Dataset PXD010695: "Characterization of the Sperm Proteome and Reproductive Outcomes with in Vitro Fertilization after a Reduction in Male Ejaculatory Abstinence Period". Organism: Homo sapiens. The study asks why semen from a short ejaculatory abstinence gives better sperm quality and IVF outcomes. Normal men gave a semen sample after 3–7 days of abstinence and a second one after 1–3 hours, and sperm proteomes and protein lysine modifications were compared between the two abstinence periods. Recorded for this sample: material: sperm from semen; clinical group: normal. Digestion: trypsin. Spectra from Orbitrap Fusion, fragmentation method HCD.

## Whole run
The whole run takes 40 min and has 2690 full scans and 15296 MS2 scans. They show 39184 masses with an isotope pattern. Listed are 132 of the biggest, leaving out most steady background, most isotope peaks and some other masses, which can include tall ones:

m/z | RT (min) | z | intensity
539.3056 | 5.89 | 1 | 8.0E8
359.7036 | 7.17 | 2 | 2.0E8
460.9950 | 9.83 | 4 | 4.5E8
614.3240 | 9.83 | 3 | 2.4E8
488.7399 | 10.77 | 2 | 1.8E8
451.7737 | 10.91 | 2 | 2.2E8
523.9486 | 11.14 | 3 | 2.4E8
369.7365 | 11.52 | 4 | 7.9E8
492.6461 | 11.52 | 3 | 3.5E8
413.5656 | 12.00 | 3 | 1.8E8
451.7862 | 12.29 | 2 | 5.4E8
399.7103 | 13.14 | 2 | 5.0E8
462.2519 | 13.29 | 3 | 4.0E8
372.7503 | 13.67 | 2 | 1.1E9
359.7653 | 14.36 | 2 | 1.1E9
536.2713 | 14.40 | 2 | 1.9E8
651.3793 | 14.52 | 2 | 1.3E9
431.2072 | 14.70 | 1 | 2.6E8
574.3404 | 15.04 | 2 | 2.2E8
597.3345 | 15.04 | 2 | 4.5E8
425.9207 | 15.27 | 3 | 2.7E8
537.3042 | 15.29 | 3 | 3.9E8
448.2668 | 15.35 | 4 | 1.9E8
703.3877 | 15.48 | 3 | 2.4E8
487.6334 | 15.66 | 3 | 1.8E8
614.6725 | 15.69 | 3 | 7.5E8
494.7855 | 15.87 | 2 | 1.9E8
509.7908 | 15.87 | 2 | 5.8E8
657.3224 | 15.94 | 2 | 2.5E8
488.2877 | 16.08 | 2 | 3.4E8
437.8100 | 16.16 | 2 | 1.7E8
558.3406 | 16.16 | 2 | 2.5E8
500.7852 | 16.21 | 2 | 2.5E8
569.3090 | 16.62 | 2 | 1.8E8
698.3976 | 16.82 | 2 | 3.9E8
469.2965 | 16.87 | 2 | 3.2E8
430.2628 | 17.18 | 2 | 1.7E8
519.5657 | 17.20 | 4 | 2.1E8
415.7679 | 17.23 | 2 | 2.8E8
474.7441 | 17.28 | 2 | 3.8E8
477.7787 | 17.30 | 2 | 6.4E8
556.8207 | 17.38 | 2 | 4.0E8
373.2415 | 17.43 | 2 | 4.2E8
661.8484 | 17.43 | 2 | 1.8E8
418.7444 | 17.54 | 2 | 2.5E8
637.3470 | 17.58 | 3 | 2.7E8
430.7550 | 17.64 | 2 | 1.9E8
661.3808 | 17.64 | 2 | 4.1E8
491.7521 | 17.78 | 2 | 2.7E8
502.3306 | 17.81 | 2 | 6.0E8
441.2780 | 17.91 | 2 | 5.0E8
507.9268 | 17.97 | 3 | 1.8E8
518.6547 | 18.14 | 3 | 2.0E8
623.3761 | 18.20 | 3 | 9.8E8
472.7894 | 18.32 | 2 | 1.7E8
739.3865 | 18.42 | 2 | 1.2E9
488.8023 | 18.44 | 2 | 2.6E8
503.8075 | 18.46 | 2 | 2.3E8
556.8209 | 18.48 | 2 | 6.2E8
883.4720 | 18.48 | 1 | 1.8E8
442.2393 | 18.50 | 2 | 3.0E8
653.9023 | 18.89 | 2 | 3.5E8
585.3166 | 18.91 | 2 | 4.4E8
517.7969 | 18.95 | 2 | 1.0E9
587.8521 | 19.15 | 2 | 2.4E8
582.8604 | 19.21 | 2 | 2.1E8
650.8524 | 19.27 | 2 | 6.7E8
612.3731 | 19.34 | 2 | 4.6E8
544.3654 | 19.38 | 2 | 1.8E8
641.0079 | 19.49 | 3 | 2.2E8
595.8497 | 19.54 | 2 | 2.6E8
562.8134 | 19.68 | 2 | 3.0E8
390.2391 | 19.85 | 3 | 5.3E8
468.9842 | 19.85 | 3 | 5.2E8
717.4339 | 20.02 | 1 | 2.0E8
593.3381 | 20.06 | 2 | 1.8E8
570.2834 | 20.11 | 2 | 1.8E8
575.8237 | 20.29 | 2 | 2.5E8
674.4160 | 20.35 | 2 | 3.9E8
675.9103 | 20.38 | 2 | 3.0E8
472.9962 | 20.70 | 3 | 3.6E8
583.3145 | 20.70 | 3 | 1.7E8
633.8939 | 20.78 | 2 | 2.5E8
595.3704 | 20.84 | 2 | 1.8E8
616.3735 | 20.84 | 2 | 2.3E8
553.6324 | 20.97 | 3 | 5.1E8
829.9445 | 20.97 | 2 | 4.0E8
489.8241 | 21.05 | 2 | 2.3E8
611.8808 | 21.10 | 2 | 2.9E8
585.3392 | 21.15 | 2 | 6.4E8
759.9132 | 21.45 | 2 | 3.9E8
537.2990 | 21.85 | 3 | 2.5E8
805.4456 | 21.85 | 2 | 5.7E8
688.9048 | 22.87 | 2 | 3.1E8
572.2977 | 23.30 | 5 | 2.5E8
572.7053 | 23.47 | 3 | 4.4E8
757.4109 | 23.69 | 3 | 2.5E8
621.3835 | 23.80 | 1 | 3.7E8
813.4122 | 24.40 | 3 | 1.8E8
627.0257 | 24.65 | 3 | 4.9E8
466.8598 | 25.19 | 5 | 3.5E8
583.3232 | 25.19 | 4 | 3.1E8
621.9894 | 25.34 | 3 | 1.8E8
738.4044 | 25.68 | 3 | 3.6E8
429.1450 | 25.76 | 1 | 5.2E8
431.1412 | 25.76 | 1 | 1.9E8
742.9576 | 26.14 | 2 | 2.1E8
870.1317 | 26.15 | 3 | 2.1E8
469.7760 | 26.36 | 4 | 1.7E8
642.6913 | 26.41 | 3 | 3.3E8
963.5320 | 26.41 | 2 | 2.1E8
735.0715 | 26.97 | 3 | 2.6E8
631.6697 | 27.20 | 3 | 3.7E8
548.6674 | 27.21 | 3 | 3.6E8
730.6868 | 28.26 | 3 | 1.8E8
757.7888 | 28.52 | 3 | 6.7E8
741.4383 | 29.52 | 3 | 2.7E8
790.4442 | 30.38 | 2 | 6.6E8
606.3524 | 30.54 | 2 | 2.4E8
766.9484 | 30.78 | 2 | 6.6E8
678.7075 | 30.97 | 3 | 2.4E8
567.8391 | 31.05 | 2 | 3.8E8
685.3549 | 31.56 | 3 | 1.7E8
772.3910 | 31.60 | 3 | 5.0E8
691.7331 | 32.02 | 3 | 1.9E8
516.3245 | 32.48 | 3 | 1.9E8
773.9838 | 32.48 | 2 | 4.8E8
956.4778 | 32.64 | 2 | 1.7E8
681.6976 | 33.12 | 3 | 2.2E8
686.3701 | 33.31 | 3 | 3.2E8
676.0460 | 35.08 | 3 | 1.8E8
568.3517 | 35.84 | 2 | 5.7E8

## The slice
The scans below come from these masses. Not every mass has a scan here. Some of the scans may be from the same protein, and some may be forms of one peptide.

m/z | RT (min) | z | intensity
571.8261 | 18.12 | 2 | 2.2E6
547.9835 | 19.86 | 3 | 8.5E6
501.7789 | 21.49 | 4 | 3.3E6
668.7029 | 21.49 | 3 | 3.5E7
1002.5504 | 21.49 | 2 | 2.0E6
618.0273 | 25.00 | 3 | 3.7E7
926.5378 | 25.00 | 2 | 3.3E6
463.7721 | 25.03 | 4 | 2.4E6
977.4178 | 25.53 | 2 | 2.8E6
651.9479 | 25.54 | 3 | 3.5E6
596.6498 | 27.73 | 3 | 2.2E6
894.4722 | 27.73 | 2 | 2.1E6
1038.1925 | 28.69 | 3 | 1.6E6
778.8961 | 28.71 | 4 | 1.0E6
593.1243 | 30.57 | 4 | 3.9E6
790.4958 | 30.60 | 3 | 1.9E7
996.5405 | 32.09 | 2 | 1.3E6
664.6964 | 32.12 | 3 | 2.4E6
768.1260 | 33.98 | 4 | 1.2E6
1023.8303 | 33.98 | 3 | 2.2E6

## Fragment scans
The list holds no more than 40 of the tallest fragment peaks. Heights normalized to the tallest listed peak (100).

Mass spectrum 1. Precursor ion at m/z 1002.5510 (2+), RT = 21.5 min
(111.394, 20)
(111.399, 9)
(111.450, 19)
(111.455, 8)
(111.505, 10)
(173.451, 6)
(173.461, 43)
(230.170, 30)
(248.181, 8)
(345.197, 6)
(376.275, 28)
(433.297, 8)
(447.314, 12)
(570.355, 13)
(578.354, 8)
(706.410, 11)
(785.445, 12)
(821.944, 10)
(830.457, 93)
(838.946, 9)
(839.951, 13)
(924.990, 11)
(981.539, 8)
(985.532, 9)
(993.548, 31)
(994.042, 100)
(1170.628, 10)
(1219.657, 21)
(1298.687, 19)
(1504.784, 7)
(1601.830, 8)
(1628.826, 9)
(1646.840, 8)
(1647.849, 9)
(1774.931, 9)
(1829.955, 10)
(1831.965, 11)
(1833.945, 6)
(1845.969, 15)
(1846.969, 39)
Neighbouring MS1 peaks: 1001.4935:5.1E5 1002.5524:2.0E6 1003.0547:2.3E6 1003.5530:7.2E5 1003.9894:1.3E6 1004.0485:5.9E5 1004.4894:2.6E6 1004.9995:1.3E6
Suggested sequence: [+229.1629]-DNGIRPSSLEQMAK[+229.1629], fairly high, 90%
What each peak is:
tag ion: 230.170
b(1): 345.197
y(1): 376.275
y(2): 447.314
y(3): 578.354
y(4): 706.410
b(5): 785.445
y(13)-NH3++: 821.944
y(13)++: 830.457
prec-H2O++: 993.548
prec-NH3++: 994.042
y(9): 1219.657
b(10): 1298.687
b(13): 1628.826

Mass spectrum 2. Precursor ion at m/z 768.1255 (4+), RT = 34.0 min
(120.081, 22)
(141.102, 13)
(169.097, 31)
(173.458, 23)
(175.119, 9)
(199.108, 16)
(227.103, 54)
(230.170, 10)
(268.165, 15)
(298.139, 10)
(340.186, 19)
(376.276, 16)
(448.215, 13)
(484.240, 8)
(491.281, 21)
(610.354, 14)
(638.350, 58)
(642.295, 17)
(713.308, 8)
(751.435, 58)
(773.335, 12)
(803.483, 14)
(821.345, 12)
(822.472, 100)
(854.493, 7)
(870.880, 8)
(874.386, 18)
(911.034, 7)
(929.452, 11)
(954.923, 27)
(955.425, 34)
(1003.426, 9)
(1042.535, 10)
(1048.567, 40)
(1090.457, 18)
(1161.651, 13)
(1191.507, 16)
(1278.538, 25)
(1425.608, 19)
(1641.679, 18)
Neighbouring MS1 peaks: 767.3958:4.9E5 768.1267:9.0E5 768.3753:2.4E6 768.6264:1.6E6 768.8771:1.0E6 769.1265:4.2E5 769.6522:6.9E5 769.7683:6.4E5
Suggested sequence: [+229.1629]-FNFLAPELPAVSEFSTSETMGHSADR, high, 99%
What each peak is:
imm. F: 120.081
AP-CO internal: 141.102
AP internal: 169.097
y(1): 175.119
PE-CO internal: 199.108
PE internal: 227.103
tag ion: 230.170
PAV internal: 268.165
APE internal: 298.139
PEL internal: 340.186
y(4): 448.215
PAVSE internal: 484.240
b(2): 491.281
a(3): 610.354
b(3): 638.350
y(6): 642.295
y(13)++: 713.308
b(4): 751.435
y(7): 773.335
y(15)++: 821.345
b(5): 822.472
y(16)++: 870.880
y(8): 874.386
y(18)++: 954.923
y(18)++ isotope: 955.425
y(9): 1003.426
b(7): 1048.567
y(10): 1090.457
b(8): 1161.651
y(11): 1191.507
y(12): 1278.538
y(13): 1425.608
y(15): 1641.679

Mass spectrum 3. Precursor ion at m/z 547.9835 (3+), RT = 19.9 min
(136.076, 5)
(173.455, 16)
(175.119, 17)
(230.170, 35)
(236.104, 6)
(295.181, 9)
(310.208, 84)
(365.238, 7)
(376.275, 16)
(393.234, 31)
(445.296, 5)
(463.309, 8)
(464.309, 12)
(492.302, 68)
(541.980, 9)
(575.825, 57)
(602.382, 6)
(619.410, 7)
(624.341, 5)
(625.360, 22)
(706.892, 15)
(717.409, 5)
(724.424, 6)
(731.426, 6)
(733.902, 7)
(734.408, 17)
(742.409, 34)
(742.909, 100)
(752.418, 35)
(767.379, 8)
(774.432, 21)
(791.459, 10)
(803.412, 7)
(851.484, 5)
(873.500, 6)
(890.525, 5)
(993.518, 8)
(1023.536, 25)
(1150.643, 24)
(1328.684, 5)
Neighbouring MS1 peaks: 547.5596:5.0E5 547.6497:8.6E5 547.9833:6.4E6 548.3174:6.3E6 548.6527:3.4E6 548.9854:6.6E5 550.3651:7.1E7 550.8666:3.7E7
Suggested sequence: [+229.1629]-YVPYVGDSK[+229.1629]R, high, 99%
What each peak is:
imm. Y: 136.076
y(1): 175.119
tag ion: 230.170
y(3)++: 310.208
a(1): 365.238
b(1): 393.234
SK[+229.1629] internal: 445.296
a(2): 464.309
b(2): 492.302
prec-H2O+++: 541.980
y(8)++: 575.825
y(3)-NH3: 602.382
y(3): 619.410
y(9)++: 625.360
y(4)-NH3: 717.409
a(4): 724.424
b(4): 752.418
y(5)-NH3: 774.432
y(5): 791.459
b(5): 851.484
y(6)-NH3: 873.500
y(6): 890.525
b(7): 1023.536
y(8): 1150.643

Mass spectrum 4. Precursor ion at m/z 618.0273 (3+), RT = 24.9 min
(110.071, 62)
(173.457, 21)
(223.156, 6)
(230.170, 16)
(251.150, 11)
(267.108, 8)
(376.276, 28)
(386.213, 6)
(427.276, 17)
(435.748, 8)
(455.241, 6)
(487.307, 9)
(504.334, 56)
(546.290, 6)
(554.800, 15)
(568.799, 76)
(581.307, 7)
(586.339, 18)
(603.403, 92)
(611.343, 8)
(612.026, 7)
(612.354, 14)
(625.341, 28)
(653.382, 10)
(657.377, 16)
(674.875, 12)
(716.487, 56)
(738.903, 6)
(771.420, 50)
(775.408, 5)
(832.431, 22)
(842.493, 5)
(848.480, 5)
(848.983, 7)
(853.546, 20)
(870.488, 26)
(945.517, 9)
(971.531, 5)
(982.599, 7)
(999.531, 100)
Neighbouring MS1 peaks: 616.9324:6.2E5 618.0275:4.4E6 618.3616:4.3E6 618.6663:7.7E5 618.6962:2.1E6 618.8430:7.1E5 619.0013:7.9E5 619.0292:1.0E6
Suggested sequence: [+229.1629]-DLQANVEHLVQK[+229.1629], high, 99%
What each peak is:
imm. H: 110.071
HL-CO internal: 223.156
tag ion: 230.170
HL internal: 251.150
EH internal: 267.108
y(1): 376.276
y(5)++: 427.276
y(2)-NH3: 487.307
y(2): 504.334
b(8)++: 568.799
b(3): 586.339
y(3): 603.403
prec-H2O+++: 612.026
prec-NH3+++: 612.354
b(9)++: 625.341
b(4): 657.377
b(10)++: 674.875
y(4): 716.487
b(11)++: 738.903
b(5): 771.420
a(6): 842.493
y(5): 853.546
b(6): 870.488
a(7): 971.531
b(7): 999.531

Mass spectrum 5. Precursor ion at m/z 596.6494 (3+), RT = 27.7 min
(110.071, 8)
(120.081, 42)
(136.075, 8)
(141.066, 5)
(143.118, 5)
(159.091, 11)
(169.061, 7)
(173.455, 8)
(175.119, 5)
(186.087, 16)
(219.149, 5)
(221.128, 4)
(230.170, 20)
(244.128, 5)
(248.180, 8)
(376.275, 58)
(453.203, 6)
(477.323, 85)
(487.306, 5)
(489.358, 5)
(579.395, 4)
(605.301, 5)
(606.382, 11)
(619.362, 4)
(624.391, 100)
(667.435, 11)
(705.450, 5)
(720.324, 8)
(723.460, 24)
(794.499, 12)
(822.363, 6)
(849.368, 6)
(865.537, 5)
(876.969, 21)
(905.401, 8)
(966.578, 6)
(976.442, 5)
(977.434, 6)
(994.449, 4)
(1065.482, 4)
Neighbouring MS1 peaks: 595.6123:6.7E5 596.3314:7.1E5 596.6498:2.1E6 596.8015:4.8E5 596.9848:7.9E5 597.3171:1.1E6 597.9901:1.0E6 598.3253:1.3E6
Suggested sequence: ANSTDYGLTAAVFTK[+229.1629], high, 99%
What each peak is:
imm. F: 120.081
imm. Y: 136.075
b(2)-NH3: 169.061
b(2): 186.087
tag ion: 230.170
TAA internal: 244.128
y(1): 376.275
y(2): 477.323
y(3)-H2O: 606.382
y(3): 624.391
y(4)-H2O: 705.450
y(4): 723.460
y(5): 794.499
b(8): 822.363
y(6): 865.537
b(9)-H2O: 905.401
y(7): 966.578
b(10)-H2O: 976.442
b(10): 994.449
b(11): 1065.482

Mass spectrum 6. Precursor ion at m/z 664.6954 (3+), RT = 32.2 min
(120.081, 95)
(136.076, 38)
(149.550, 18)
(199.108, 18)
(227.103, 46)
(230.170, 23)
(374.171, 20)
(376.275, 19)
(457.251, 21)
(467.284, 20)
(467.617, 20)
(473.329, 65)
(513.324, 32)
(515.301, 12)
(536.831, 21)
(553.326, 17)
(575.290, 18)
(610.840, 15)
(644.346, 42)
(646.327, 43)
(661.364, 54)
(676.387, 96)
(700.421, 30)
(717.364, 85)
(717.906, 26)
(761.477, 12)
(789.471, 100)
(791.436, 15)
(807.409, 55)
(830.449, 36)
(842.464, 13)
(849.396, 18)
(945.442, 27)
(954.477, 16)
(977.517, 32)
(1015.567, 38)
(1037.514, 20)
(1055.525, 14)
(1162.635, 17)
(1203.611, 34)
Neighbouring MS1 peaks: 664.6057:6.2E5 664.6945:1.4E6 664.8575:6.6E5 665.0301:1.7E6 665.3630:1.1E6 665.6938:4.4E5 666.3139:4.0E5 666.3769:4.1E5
Suggested sequence: [+229.1629]-PSVYIPEFIAANQSAR, high, 99%
What each peak is:
imm. F: 120.081
imm. Y: 136.076
PE-CO internal: 199.108
PE internal: 227.103
tag ion: 230.170
PEF internal: 374.171
b(3): 513.324
y(5): 575.290
y(6): 646.327
b(4): 676.387
y(7): 717.364
a(5): 761.477
b(5): 789.471
y(8): 830.449
y(9): 977.517
b(7): 1015.567
b(8): 1162.635
y(11): 1203.611

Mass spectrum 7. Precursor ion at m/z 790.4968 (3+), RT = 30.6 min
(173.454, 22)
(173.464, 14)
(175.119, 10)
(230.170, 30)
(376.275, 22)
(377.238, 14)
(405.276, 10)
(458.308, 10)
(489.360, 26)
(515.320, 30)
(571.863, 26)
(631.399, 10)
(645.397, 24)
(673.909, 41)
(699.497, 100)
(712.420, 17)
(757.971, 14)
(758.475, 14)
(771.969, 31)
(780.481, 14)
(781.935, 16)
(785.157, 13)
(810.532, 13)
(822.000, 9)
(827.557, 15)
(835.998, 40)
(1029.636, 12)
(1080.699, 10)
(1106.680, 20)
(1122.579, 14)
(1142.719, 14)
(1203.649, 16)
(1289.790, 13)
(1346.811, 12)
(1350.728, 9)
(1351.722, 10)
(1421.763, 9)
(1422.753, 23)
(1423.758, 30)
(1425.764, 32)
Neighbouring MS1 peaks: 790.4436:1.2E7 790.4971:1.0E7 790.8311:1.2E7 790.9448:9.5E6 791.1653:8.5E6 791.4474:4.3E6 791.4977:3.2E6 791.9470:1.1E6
Suggested sequence: [+229.1629]-IAK[+229.1629]EEIFGPVQPILK[+229.1629], high, 99%
What each peak is:
tag ion: 230.170
y(1): 376.275
y(2): 489.360
b(5)++: 515.320
b(6)++: 571.863
b(7)++: 645.397
b(8)++: 673.909
y(4): 699.497
b(10)++: 771.969
y(5)-NH3: 810.532
y(5): 827.557
b(11)++: 835.998
b(5): 1029.636
y(8): 1080.699
b(6): 1142.719
b(7): 1289.790
b(8): 1346.811

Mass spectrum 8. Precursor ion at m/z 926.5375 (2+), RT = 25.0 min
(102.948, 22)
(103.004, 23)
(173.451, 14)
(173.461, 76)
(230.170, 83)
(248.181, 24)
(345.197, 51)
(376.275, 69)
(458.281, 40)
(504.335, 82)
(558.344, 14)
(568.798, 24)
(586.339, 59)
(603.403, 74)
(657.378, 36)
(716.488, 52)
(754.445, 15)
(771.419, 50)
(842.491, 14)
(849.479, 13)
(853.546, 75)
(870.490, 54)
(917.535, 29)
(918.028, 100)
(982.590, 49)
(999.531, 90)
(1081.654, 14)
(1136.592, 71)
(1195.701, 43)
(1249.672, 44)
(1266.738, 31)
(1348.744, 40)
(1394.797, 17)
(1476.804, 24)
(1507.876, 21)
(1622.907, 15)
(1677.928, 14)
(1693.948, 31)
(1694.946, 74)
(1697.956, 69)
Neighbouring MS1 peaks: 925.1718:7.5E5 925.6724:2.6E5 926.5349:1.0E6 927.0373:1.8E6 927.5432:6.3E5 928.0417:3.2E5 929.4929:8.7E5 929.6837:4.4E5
Same neutral mass as scan 4, at another charge and at about the same time. The peaks in common include scan 4's b(6), b(7), b(8)++, y(1), y(2), y(3), y(4) and y(5).
Suggested sequence: [+229.1629]-DLQANVEHLVQK[+229.1629], high, 99%
What each peak is:
tag ion: 230.170
b(1): 345.197
y(1): 376.275
b(2): 458.281
y(2): 504.335
a(3): 558.344
b(8)++: 568.798
b(3): 586.339
y(3): 603.403
b(4): 657.378
y(4): 716.488
y(11)++: 754.445
b(5): 771.419
a(6): 842.491
y(5): 853.546
b(6): 870.490
prec-H2O++: 917.535
prec-NH3++: 918.028
y(6): 982.590
b(7): 999.531
y(7): 1081.654
b(8): 1136.592
y(8): 1195.701
b(9): 1249.672
y(9): 1266.738
b(10): 1348.744
y(10): 1394.797
b(11): 1476.804
y(11): 1507.876

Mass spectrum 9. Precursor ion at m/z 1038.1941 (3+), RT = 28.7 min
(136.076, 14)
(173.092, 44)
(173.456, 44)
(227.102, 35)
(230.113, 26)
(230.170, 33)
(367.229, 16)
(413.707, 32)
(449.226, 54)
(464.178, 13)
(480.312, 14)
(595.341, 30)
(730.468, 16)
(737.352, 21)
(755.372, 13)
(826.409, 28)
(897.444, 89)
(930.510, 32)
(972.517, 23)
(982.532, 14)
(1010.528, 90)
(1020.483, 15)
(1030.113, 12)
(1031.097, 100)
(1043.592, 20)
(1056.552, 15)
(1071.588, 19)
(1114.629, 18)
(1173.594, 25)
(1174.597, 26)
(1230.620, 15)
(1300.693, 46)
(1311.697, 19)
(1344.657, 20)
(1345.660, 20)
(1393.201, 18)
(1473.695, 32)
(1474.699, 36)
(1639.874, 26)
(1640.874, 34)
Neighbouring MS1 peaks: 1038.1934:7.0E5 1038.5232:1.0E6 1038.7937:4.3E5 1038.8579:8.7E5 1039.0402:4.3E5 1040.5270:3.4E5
Suggested sequence: [+229.1629]-HIDC[+57.0215]AAIYGNEPEIGEALK[+229.1629]EDVGPG, high, 99%
What each peak is:
imm. Y: 136.076
y(2): 173.092
EP internal: 227.102
y(3): 230.113
tag ion: 230.170
b(1): 367.229
b(5)++: 413.707
b(6)++: 449.226
YGNE internal: 464.178
b(2): 480.312
b(3): 595.341
b(11)++: 737.352
b(4): 755.372
b(5): 826.409
b(6): 897.444
y(7): 930.510
a(7): 982.532
b(7): 1010.528
y(8): 1043.592
y(9): 1114.629
b(8): 1173.594
b(8) isotope: 1174.597
b(9): 1230.620
y(11): 1300.693
b(10): 1344.657
b(10) isotope: 1345.660
b(11): 1473.695
b(11) isotope: 1474.699
y(14): 1639.874
y(14) isotope: 1640.874

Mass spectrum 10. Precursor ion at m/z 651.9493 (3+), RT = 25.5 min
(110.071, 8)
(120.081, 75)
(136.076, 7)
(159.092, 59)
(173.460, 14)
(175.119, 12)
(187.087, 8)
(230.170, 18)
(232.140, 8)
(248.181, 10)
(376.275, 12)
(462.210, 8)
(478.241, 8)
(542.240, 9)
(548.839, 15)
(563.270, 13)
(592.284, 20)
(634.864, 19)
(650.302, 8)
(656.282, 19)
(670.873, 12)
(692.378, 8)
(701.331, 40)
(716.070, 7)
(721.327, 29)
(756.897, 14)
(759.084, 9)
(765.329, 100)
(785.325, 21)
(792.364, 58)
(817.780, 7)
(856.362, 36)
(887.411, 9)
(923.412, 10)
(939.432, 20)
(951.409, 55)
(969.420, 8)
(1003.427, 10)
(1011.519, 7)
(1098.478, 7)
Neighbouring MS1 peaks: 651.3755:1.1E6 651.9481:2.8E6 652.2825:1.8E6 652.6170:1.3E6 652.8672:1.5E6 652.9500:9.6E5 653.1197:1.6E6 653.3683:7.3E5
Suggested sequence: [+229.1629]-AM[+15.9949]DSDWFAENYM[+15.9949]GR, high, 99%
What each peak is:
imm. F: 120.081
imm. Y: 136.076
imm. W: 159.092
y(1): 175.119
tag ion: 230.170
y(2): 232.140
y(4)-CH4SO: 478.241
y(4): 542.240
b(3): 563.270
y(5)-CH4SO: 592.284
b(4): 650.302
y(5): 656.282
b(5)-CH4SO: 701.331
y(6)-CH4SO: 721.327
b(5): 765.329
y(6): 785.325
y(7)-CH4SO: 792.364
y(7): 856.362
b(6)-CH4SO: 887.411
a(6): 923.412
y(8)-CH4SO: 939.432
b(6): 951.409
y(8): 1003.427
b(7): 1098.478

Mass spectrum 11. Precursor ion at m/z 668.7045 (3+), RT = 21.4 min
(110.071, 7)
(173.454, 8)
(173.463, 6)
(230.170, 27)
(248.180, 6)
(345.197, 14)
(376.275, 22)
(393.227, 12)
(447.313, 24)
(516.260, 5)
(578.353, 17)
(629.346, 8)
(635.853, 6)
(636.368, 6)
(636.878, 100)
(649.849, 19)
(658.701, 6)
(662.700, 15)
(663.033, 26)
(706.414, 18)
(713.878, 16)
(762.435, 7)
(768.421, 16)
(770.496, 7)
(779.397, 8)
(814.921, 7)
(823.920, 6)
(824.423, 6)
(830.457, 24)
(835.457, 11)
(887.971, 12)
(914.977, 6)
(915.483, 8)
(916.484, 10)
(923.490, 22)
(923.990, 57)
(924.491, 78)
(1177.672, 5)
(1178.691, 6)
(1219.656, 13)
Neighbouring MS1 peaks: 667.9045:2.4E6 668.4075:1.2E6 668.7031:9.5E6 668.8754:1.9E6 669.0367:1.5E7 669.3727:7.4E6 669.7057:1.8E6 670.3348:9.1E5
Same neutral mass as scan 1, at another charge and at about the same time. Shared peaks include scan 1's b(1), y(1), y(2), y(3), y(4), y(9) and y(13)++.
Suggested sequence: [+229.1629]-DNGIRPSSLEQMAK[+229.1629], high, 99%
What each peak is:
tag ion: 230.170
b(1): 345.197
y(1): 376.275
b(5)++: 393.227
y(2): 447.313
b(3): 516.260
y(3): 578.353
b(4): 629.346
b(10)++: 649.849
prec-H2O+++: 662.700
prec-NH3+++: 663.033
y(4): 706.414
b(11)++: 713.878
b(5)-NH3: 768.421
b(12)++: 779.397
b(13)++: 814.921
y(13)++: 830.457
y(5): 835.457
y(9): 1219.656

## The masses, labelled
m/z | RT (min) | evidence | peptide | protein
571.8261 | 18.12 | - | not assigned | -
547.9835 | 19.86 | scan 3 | [+229.1629]-YVPYVGDSK[+229.1629]R | ISYNA1
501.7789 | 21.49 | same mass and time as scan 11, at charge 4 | [+229.1629]-DNGIRPSSLEQMAK[+229.1629] | HADHB
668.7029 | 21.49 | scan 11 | [+229.1629]-DNGIRPSSLEQMAK[+229.1629] | HADHB
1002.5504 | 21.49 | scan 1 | [+229.1629]-DNGIRPSSLEQMAK[+229.1629] | HADHB
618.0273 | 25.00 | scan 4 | [+229.1629]-DLQANVEHLVQK[+229.1629] | PFKM
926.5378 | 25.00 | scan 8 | [+229.1629]-DLQANVEHLVQK[+229.1629] | PFKM
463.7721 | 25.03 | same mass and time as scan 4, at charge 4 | [+229.1629]-DLQANVEHLVQK[+229.1629] | PFKM
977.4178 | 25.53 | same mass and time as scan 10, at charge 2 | [+229.1629]-AM[+15.9949]DSDWFAENYM[+15.9949]GR | HADHB
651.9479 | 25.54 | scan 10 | [+229.1629]-AM[+15.9949]DSDWFAENYM[+15.9949]GR | HADHB
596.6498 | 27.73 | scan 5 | ANSTDYGLTAAVFTK[+229.1629] | ALDH1A3
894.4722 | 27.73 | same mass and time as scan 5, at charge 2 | ANSTDYGLTAAVFTK[+229.1629] | ALDH1A3
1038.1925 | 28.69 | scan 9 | [+229.1629]-HIDC[+57.0215]AAIYGNEPEIGEALK[+229.1629]EDVGPG | AKR1A1
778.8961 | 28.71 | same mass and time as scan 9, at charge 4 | [+229.1629]-HIDC[+57.0215]AAIYGNEPEIGEALK[+229.1629]EDVGPG | AKR1A1
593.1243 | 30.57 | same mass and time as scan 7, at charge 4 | [+229.1629]-IAK[+229.1629]EEIFGPVQPILK[+229.1629] | ALDH1A3
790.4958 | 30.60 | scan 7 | [+229.1629]-IAK[+229.1629]EEIFGPVQPILK[+229.1629] | ALDH1A3
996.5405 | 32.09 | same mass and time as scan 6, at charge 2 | [+229.1629]-PSVYIPEFIAANQSAR | ISYNA1
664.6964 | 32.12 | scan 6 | [+229.1629]-PSVYIPEFIAANQSAR | ISYNA1
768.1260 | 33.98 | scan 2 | [+229.1629]-FNFLAPELPAVSEFSTSETMGHSADR | HADHB
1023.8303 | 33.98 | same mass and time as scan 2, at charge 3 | [+229.1629]-FNFLAPELPAVSEFSTSETMGHSADR | HADHB

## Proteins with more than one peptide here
- Scans 1, 2, 10 and 11: 3 peptides of Trifunctional enzyme subunit beta, mitochondrial (HADHB, P55084). These scans cover residues 204-229, 278-291 and 392-405 of its 474 residues.
- Scans 3 and 6: 2 peptides of Inositol-3-phosphate synthase 1 (ISYNA1, Q9NPH2). These scans cover residues 176-191 and 385-394 of its 558 residues.
- Scans 5 and 7: 2 peptides of Retinaldehyde dehydrogenase 3 (ALDH1A3, P47895). These scans cover residues 407-421 and 432-446 of its 512 residues.